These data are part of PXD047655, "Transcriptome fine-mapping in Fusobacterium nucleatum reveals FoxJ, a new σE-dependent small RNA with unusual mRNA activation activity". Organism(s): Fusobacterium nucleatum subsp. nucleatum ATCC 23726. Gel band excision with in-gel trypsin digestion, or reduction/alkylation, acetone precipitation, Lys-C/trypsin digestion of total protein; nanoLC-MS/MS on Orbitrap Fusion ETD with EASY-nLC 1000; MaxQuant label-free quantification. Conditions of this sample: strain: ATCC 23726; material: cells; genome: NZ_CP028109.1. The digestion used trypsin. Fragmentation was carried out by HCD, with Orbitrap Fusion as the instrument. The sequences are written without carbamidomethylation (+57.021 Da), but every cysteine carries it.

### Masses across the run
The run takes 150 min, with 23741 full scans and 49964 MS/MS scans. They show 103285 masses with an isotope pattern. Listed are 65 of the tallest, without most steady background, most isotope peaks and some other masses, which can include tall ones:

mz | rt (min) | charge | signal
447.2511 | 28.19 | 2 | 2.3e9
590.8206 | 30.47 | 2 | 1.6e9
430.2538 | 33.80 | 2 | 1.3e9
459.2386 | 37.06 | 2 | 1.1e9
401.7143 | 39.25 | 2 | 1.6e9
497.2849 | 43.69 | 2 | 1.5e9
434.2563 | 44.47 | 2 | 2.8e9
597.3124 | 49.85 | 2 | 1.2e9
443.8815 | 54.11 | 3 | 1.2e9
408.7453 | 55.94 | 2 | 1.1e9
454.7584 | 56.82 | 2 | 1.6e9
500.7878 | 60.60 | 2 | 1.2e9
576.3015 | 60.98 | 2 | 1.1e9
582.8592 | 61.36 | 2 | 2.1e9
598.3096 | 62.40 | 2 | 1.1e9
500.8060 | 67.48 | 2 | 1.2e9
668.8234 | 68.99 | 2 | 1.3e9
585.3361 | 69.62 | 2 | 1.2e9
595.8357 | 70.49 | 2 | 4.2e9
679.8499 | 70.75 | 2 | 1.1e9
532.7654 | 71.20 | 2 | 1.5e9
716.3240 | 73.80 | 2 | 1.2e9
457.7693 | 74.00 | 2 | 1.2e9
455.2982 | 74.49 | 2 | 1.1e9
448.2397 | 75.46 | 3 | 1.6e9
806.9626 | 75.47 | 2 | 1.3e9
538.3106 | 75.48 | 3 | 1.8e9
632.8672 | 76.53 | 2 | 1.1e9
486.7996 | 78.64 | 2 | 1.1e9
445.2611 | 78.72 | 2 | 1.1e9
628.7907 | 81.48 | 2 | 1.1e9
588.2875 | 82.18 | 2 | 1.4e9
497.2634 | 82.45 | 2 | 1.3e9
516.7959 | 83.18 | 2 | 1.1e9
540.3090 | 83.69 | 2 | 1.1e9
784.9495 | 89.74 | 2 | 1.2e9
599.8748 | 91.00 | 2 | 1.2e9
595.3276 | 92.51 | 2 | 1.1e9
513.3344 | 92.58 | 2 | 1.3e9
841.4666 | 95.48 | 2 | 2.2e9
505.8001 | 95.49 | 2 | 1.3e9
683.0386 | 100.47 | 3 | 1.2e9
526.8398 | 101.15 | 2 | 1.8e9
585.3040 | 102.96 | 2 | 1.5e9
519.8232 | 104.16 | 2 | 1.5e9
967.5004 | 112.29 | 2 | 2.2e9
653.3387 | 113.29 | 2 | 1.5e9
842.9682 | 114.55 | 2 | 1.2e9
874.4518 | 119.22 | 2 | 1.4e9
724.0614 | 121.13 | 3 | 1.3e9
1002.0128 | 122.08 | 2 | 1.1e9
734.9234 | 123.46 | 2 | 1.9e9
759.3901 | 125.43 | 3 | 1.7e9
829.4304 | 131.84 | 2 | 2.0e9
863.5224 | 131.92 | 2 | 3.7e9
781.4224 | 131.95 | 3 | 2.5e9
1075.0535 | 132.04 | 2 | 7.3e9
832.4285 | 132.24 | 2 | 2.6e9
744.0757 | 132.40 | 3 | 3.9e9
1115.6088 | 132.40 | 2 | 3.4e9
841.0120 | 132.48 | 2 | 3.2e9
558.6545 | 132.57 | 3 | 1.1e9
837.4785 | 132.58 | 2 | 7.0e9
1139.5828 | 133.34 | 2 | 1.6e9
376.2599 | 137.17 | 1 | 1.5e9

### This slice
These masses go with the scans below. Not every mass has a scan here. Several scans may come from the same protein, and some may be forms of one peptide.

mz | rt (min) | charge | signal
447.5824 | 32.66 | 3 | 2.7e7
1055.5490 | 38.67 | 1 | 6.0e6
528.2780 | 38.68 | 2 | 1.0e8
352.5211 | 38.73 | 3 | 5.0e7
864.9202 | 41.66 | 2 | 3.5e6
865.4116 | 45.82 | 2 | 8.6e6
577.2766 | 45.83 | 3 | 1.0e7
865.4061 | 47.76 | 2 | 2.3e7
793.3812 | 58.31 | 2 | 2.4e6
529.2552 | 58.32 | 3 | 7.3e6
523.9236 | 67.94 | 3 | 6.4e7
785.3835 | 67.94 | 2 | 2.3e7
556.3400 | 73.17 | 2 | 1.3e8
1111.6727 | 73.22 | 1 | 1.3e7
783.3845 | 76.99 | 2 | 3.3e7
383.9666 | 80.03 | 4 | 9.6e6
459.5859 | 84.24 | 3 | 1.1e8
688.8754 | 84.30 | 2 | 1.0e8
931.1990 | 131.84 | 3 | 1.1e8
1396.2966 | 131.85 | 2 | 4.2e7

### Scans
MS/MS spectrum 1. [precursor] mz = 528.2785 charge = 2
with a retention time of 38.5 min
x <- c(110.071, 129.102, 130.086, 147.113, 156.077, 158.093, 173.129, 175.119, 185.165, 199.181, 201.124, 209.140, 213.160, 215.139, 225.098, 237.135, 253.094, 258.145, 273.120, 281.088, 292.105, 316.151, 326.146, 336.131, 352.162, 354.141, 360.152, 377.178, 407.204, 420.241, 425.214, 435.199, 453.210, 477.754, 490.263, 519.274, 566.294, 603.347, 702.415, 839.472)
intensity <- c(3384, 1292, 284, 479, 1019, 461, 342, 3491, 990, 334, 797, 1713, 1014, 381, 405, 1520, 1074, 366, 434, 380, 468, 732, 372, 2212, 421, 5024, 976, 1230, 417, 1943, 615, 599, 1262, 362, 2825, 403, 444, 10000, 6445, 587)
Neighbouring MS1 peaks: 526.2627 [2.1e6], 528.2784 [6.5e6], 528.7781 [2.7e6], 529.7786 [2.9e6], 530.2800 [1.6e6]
Rank 1: TDHVIISDR [very strong]
Source protein: Adenylosuccinate synthetase (purA, P58793)
Peak assignments: {"603.347": "y5", "702.415": "y6", "354.141": "b3", "175.119": "y1", "110.071": "Imm-H", "490.263": "y4", "336.131": "b3-H2O", "420.241": "y7^2+", "209.140": "internal HV-CO", "237.135": "internal HV", "453.210": "b4", "377.178": "y3", "253.094": "internal DH", "213.160": "internal VI", "185.165": "internal VI-CO", "360.152": "y3-NH3", "201.124": "internal IS", "316.151": "internal ISD", "425.214": "a4", "435.199": "b4-H2O", "839.472": "y7", "158.093": "y1-NH3", "566.294": "b5", "273.120": "y2-NH3", "352.162": "internal DHV", "225.098": "internal DH-CO", "519.274": "prec-H2O^2+", "326.146": "a3", "477.754": "y8^2+", "173.129": "internal IS-CO"}

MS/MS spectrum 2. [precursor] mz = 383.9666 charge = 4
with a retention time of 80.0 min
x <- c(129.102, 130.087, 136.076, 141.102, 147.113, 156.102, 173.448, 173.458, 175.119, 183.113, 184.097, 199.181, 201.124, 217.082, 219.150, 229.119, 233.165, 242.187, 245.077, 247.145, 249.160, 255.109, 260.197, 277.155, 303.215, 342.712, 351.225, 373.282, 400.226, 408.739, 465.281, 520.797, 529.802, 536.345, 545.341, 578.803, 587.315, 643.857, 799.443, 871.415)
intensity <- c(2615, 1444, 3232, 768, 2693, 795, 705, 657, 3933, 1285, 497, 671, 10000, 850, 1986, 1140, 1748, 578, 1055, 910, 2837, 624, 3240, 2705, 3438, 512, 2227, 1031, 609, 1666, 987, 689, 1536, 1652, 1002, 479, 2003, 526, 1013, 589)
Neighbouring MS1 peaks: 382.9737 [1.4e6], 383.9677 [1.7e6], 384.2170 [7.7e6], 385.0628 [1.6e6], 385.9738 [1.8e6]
Rank 1: VFLDEIDRIEKR [very strong]
Source protein: Adenylosuccinate synthetase (purA, P58793)
Peak assignments: {"175.119": "y1", "303.215": "y2", "351.225": "y5^2+", "587.315": "y9^2+", "219.150": "a2", "408.739": "y6^2+", "529.802": "y8^2+", "799.443": "y6-NH3", "545.341": "y4", "465.281": "y7^2+", "247.145": "b2", "520.797": "y8-H2O^2+", "400.226": "y6-NH3^2+", "643.857": "y10^2+", "342.712": "y5-NH3^2+", "578.803": "y9-NH3^2+"}

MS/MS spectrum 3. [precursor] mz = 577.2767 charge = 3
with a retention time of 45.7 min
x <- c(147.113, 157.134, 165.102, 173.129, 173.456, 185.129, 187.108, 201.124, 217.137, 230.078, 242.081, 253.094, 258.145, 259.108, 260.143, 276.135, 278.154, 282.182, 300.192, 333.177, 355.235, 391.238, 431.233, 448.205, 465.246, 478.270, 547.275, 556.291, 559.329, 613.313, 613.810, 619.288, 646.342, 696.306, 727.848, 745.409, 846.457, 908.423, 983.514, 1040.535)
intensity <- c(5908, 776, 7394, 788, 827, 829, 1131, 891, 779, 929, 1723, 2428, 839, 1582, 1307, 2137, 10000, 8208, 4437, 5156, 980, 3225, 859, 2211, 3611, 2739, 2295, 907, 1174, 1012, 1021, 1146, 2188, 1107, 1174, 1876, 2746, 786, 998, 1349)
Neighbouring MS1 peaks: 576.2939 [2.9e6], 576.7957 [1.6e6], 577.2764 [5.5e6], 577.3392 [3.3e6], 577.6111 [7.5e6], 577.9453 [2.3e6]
Rank 1: FQGGN(deam)NAGHTVVVDGEK [moderate]; FQGGNN(deam)AGHTVVVDGEK [very weak]
Positional isomers that this scan does not fully resolve.
Source protein: Adenylosuccinate synthetase (purA, P58793)
Peak assignments for the leading candidate: {"282.182": "internal TVV-H2O", "147.113": "y1", "333.177": "y3", "300.192": "internal TVV", "846.457": "y8", "547.275": "y5", "448.205": "y4", "646.342": "y6", "276.135": "b2", "745.409": "y7", "259.108": "b2-NH3", "1040.535": "y10", "613.810": "y12^2+ M+1", "613.313": "y12^2+", "983.514": "y9", "230.078": "internal GGN(deam)", "556.291": "y11^2+", "258.145": "y2-H2O"}

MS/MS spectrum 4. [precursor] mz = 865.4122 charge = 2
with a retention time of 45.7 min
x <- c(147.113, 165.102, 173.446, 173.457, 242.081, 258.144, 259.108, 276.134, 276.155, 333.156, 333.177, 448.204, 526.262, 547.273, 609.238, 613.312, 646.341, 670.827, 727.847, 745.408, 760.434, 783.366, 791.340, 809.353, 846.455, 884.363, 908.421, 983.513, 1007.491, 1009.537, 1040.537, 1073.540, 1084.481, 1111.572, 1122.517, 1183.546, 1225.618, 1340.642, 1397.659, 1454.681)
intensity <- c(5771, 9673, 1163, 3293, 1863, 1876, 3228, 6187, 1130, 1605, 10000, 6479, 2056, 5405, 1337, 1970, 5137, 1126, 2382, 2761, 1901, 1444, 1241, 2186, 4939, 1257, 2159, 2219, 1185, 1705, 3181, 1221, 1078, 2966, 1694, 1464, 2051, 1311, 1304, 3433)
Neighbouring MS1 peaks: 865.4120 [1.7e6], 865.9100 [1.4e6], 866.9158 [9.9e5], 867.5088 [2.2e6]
Rank 1: FQGGN(deam)NAGHTVVVDGEK [very strong]
Source protein: Adenylosuccinate synthetase (purA, P58793)
Peak assignments: {"333.177": "y3", "448.204": "y4", "276.134": "b2", "147.113": "y1", "547.273": "y5", "646.341": "y6", "846.455": "y8", "259.108": "b2-NH3", "1040.537": "y10", "1111.572": "y11", "745.408": "y7", "983.513": "y9", "1225.618": "y12", "613.312": "y12^2+", "258.144": "y2-H2O", "333.156": "b3", "1183.546": "b12", "1340.642": "y13", "884.363": "b9", "276.155": "y2", "670.827": "y13^2+", "1084.481": "b11"}

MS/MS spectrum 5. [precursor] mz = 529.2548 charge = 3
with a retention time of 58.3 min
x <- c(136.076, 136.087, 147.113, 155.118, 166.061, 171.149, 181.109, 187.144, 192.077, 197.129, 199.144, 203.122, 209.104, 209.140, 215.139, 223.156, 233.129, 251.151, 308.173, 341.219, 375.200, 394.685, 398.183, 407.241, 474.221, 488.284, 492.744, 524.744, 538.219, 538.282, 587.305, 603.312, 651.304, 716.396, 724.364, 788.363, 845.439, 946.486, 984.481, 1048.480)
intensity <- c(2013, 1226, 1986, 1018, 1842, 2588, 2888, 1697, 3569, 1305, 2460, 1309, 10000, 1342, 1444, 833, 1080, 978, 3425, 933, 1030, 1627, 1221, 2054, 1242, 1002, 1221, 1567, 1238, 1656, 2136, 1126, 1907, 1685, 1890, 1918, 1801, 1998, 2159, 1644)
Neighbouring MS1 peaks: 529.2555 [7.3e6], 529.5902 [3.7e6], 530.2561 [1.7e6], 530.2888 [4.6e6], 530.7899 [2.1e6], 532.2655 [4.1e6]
Rank 1: AHVVMPYHIEM(ox)DK [very strong]
Source protein: a variant or close relative of Adenylosuccinate synthetase (purA, P58793)
Peak assignments: {"209.104": "b2", "308.173": "b3", "181.109": "a2", "171.149": "internal VV-CO", "199.144": "internal VV", "984.481": "y8-CH4SO", "587.305": "y5-CH4SO", "407.241": "b4", "136.076": "Imm-Y", "147.113": "y1", "788.363": "y6", "651.304": "y5", "724.364": "y6-CH4SO", "538.282": "b5", "1048.480": "y8", "394.685": "y6^2+", "524.744": "y8^2+", "474.221": "y4-CH4SO", "538.219": "y4", "398.183": "internal PYH", "492.744": "y8-CH4SO^2+", "251.151": "internal HI", "223.156": "internal HI-CO"}

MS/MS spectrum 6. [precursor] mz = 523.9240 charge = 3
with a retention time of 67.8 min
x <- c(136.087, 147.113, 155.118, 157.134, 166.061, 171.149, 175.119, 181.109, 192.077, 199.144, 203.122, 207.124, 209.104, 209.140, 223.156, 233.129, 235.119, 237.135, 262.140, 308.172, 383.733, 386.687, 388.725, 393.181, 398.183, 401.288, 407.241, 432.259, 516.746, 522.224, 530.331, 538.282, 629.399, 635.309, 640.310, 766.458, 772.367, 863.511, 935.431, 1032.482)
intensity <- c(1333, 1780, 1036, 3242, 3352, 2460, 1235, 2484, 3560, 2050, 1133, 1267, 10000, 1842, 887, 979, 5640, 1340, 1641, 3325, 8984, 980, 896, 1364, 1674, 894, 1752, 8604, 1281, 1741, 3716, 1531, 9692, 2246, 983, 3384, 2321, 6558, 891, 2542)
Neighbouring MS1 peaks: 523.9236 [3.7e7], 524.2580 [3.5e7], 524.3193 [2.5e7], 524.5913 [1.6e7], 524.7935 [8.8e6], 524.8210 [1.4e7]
Against scan 5, this peptide measures about 15.99 Da lighter. The peaks in common include that scan's b2, b3, b4, b5 and y1. Shifted by that mass, divided by the ion's charge: that scan's y4 to 522.224, y5 to 635.309, y6 to 772.367, y6^2+ to 386.687, y8 to 1032.482.
Rank 1: AHVVMPYHIEMDK [very strong]
Source protein: a variant or close relative of Adenylosuccinate synthetase (purA, P58793)
Peak assignments: {"209.104": "b2", "308.172": "b3", "1032.482": "y8", "181.109": "a2", "772.367": "y6", "635.309": "y5", "147.113": "y1", "407.241": "b4", "522.224": "y4", "398.183": "internal PYH", "262.140": "y2", "538.282": "b5", "393.181": "y3", "516.746": "y8^2+", "640.310": "internal PYHIE", "386.687": "y6^2+", "935.431": "y7"}
Probable second peptide in the scan: AIPHVEIIR, 2+, precursor 524.32. Ions: y1 175.119, y3 401.288, y4 530.331, y5 629.399, y6 766.458, y7 863.511

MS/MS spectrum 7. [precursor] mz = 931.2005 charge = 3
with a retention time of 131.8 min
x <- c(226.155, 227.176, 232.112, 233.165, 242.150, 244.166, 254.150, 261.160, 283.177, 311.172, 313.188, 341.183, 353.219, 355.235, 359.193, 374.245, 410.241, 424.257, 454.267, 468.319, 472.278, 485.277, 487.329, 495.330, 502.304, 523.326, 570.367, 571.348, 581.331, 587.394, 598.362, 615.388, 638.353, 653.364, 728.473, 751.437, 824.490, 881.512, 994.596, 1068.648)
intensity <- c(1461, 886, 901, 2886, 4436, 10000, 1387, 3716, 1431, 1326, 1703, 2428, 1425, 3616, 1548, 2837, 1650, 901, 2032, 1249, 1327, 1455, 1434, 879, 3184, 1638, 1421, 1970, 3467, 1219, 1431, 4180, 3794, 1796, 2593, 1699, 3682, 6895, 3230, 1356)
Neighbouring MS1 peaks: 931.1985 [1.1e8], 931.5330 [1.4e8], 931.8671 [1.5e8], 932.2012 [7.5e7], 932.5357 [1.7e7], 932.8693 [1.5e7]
Rank 1: FILQLLPSGVLQAGTCVIGPGVVIDPK [very strong]
Source protein: Adenylosuccinate synthetase (purA, P58793)
Peak assignments: {"244.166": "y2", "881.512": "y9", "242.150": "internal LQ", "615.388": "b5", "261.160": "b2", "824.490": "y8", "355.235": "internal ILQ", "581.331": "internal PGVVID", "994.596": "y10", "502.304": "b4", "233.165": "a2", "374.245": "b3", "728.473": "b6", "341.183": "y3-H2O", "454.267": "y4-H2O", "571.348": "y5", "313.188": "internal LQA", "359.193": "y3", "226.155": "y2-H2O", "485.277": "b4-NH3", "598.362": "b5-NH3", "353.219": "internal PGVV", "254.150": "internal PGV", "1068.648": "b10", "472.278": "y4", "311.172": "internal GPGV", "468.319": "internal ILQL", "587.394": "a5", "227.176": "internal IL"}

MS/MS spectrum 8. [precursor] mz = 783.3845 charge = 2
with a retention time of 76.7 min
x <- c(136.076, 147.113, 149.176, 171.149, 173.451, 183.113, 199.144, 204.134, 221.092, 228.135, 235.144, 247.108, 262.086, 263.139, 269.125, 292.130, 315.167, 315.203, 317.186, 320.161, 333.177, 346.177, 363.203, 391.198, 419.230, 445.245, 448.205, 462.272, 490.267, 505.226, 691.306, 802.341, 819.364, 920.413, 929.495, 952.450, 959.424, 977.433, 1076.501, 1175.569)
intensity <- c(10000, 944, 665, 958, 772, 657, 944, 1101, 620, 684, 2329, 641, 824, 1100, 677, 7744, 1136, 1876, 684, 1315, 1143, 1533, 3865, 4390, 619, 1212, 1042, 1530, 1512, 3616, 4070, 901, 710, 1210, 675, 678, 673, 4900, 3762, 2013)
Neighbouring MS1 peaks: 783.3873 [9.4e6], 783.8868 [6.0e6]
Rank 1: AGYVVVGTQWGDEGK [very strong]
Source protein: Adenylosuccinate synthetase (purA, P58793)
Peak assignments: {"136.076": "Imm-Y", "292.130": "b3", "977.433": "y9", "391.198": "b4", "691.306": "y6", "363.203": "a4", "1076.501": "y10", "505.226": "y5", "235.144": "internal YV-CO", "1175.569": "y11", "462.272": "a5", "490.267": "b5", "320.161": "internal GYV", "920.413": "y8", "333.177": "y3", "315.167": "y3-H2O", "204.134": "y2", "263.139": "internal YV", "448.205": "y4", "171.149": "internal VV-CO", "147.113": "y1", "199.144": "internal VV", "802.341": "y7-NH3", "819.364": "y7", "959.424": "y9-H2O", "221.092": "internal GY", "419.230": "internal GYVV"}

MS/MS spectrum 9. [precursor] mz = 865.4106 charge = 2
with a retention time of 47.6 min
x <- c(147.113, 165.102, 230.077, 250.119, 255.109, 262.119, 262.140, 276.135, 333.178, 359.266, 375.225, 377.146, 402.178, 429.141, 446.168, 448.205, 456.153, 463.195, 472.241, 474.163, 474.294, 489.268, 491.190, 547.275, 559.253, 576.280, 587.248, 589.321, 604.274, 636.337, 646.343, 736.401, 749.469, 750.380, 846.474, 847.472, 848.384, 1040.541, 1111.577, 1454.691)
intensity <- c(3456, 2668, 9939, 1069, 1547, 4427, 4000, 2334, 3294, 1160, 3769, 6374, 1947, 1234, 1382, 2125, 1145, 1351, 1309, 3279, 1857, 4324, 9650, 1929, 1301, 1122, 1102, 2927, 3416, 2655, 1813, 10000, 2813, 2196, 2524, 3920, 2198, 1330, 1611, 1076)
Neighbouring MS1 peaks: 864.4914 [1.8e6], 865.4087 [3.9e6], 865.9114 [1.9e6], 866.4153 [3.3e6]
Same precursor as scan 4, but 2 min later. A modification may sit on another residue here, which would move the fragments between the two sites. Shared peaks include that scan's b2, y1, y3, y4, y5, y6, y10 and y11.
Rank 1: FQGGNN(deam)AGHTVVVDGEK [weak]; FQGGN(deam)NAGHTVVVDGEK [weak]
Positional isomers that this scan does not fully resolve.
Source protein: Adenylosuccinate synthetase (purA, P58793)
Peak assignments for the leading candidate: {"147.113": "y1", "333.178": "y3", "276.135": "b2", "448.205": "y4", "547.275": "y5", "646.343": "y6", "1111.577": "y11", "1040.541": "y10"}

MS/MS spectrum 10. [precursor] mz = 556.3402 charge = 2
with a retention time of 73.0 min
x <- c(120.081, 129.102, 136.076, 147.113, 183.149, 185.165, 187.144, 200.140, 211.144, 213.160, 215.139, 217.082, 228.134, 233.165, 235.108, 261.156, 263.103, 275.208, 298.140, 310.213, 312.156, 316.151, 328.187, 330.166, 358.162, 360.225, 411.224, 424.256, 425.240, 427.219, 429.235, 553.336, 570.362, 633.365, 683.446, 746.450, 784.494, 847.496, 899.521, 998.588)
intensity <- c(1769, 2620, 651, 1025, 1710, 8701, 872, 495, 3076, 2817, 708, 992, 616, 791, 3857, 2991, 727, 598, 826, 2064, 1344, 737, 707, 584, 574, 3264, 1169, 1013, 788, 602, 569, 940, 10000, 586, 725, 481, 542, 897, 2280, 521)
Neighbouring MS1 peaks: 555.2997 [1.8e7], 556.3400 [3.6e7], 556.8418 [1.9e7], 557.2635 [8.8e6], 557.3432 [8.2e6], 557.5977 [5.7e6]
Rank 1: IVDTIPIVNK [very strong]
Source protein: a variant or close relative of Adenylosuccinate synthetase (purA, P58793)
Peak assignments: {"570.362": "y5", "185.165": "a2", "360.225": "y3", "211.144": "internal IP", "261.156": "y2", "213.160": "b2", "129.102": "y1-H2O", "899.521": "y8", "310.213": "internal PIV", "183.149": "internal IP-CO", "312.156": "internal DTI-H2O", "411.224": "b4-H2O", "147.113": "y1", "424.256": "internal PIVN", "217.082": "internal DT", "553.336": "y5-NH3", "187.144": "internal TI-CO", "298.140": "internal VDT-H2O", "316.151": "internal VDT", "683.446": "y6", "215.139": "internal TI", "328.187": "b3", "427.219": "internal DTIP", "330.166": "internal DTI", "429.235": "b4", "784.494": "y7", "998.588": "y9"}

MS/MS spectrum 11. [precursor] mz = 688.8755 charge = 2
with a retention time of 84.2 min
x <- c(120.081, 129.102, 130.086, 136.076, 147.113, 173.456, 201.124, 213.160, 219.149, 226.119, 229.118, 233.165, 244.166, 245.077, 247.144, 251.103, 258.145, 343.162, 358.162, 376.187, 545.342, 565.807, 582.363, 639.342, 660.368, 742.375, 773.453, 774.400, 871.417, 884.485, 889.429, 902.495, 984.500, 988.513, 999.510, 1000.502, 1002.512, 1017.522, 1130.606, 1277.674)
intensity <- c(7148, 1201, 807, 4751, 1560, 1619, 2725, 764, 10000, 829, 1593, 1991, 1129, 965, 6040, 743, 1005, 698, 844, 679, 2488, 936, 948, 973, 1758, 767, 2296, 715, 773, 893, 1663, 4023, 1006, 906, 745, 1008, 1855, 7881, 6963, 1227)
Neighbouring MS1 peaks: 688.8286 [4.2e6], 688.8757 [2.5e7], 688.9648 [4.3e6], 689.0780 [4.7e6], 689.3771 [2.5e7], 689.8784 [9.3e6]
Relative to scan 2, this peptide measures about 156.10 Da lighter. Shared peaks include that scan's b2. Shifted by that mass, divided by the ion's charge: that scan's y2 to 147.113 (y1 here), y10^2+ to 565.807 (y9^2+ here).
Rank 1: VFLDEIDRIEK [very strong]
Source protein: Adenylosuccinate synthetase (purA, P58793)
Peak assignments: {"219.149": "a2", "1017.522": "y8", "120.081": "Imm-F", "1130.606": "y9", "247.144": "b2", "902.495": "y7", "201.124": "internal LD-CO", "545.342": "y4", "773.453": "y6", "660.368": "y5", "229.118": "internal LD", "147.113": "y1", "1277.674": "y10", "129.102": "y1-H2O", "1000.502": "y8-NH3", "258.145": "y2-H2O", "639.342": "y10^2+", "245.077": "internal DE", "565.807": "y9^2+", "988.513": "b8", "884.485": "y7-H2O", "358.162": "internal LDE", "130.086": "y1-NH3", "999.510": "y8-H2O", "376.187": "internal FLD"}

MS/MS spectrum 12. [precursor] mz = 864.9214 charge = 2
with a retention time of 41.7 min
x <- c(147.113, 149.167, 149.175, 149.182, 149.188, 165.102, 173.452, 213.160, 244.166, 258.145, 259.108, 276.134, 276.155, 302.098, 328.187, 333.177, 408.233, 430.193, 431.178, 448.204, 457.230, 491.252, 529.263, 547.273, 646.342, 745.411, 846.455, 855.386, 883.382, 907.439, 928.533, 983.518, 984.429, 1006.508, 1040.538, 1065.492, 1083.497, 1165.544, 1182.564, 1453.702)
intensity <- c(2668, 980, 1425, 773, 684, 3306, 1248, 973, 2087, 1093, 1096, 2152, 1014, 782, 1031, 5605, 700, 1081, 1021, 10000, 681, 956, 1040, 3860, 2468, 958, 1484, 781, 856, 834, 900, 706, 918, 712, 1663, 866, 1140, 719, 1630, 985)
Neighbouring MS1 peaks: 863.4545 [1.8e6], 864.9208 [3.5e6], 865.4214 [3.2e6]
Relative to scan 4, this peptide measures about 0.98 Da lighter. Recurring here: that scan's y3, y4, y5, y6, y7, y8, y9 and y10. Shifted by that mass: scan 4's b9 to 883.382, b11 to 1083.497, b12 to 1182.564.
Rank 1: FQGGNNAGHTVVVDGEK [very strong]
Source protein: Adenylosuccinate synthetase (purA, P58793)
Peak assignments: {"448.204": "y4", "333.177": "y3", "547.273": "y5", "147.113": "y1", "646.342": "y6", "276.134": "b2", "1040.538": "y10", "1182.564": "b12", "846.455": "y8", "1083.497": "b11", "259.108": "b2-NH3", "258.145": "y2-H2O", "430.193": "y4-H2O", "529.263": "y5-H2O", "431.178": "y4-NH3", "276.155": "y2", "745.411": "y7", "984.429": "b10", "1065.492": "b11-H2O", "883.382": "b9", "302.098": "internal DGE", "855.386": "a9", "1165.544": "b12-NH3", "983.518": "y9"}

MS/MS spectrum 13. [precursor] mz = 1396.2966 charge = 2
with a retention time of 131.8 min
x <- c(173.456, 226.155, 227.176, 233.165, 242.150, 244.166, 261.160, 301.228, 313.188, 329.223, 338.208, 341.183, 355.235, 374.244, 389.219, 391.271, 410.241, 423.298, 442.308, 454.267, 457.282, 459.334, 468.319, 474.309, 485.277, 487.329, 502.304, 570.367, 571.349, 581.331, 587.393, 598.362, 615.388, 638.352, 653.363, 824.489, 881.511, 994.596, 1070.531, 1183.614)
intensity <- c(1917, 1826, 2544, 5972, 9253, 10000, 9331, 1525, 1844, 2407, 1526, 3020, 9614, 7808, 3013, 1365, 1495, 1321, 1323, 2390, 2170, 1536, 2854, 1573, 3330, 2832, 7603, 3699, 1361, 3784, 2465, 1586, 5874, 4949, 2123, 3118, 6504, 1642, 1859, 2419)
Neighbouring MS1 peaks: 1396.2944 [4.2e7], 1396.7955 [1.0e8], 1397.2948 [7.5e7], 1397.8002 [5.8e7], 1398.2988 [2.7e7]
Same neutral mass as scan 7, at another charge and at about the same time. Shared peaks include that scan's b3, b4, b5, y2, y5, y8, y9 and y10.
Rank 1: FILQLLPSGVLQAGTCVIGPGVVIDPK [strong]
Source protein: Adenylosuccinate synthetase (purA, P58793)
Peak assignments: {"244.166": "y2", "355.235": "internal ILQ", "261.160": "b2", "242.150": "internal LQ", "374.244": "b3", "502.304": "b4", "881.511": "y9", "233.165": "a2", "615.388": "b5", "581.331": "internal PGVVID", "485.277": "b4-NH3", "824.489": "y8", "341.183": "y3-H2O", "468.319": "internal ILQL", "227.176": "internal IL", "587.393": "a5", "454.267": "y4-H2O", "313.188": "internal LQA", "226.155": "y2-H2O", "994.596": "y10", "598.362": "b5-NH3", "474.309": "a4", "571.349": "y5"}

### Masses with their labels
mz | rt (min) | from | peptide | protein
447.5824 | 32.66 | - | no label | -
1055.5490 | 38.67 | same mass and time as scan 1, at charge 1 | TDHVIISDR | purA
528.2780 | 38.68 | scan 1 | TDHVIISDR | purA
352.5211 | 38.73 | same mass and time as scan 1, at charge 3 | TDHVIISDR | purA
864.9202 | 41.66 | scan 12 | FQGGNNAGHTVVVDGEK | purA
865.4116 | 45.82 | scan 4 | FQGGN(deam)NAGHTVVVDGEK | purA
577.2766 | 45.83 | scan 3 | FQGGN(deam)NAGHTVVVDGEK (site uncertain) | purA
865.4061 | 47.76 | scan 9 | FQGGNN(deam)AGHTVVVDGEK (site uncertain) | purA
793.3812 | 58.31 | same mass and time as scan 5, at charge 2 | AHVVMPYHIEM(ox)DK | a variant or close relative of purA
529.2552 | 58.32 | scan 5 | AHVVMPYHIEM(ox)DK | a variant or close relative of purA
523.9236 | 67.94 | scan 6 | AHVVMPYHIEMDK | a variant or close relative of purA
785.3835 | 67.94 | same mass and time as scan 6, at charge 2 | AHVVMPYHIEMDK | a variant or close relative of purA
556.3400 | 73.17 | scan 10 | IVDTIPIVNK | a variant or close relative of purA
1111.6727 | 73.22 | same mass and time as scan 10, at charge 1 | IVDTIPIVNK | a variant or close relative of purA
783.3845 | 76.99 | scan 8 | AGYVVVGTQWGDEGK | purA
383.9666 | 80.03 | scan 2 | VFLDEIDRIEKR | purA
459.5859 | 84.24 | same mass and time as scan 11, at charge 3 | VFLDEIDRIEK | purA
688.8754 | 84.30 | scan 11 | VFLDEIDRIEK | purA
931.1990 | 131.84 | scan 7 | FILQLLPSGVLQAGTCVIGPGVVIDPK | purA
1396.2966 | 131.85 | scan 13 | FILQLLPSGVLQAGTCVIGPGVVIDPK | purA

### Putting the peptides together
- Scans 1, 2, 3, 4, 5, 6, 7, 8, 9, 10, 11, 12 and 13: 8 peptides of Adenylosuccinate synthetase (purA, P58793) or of its close relatives.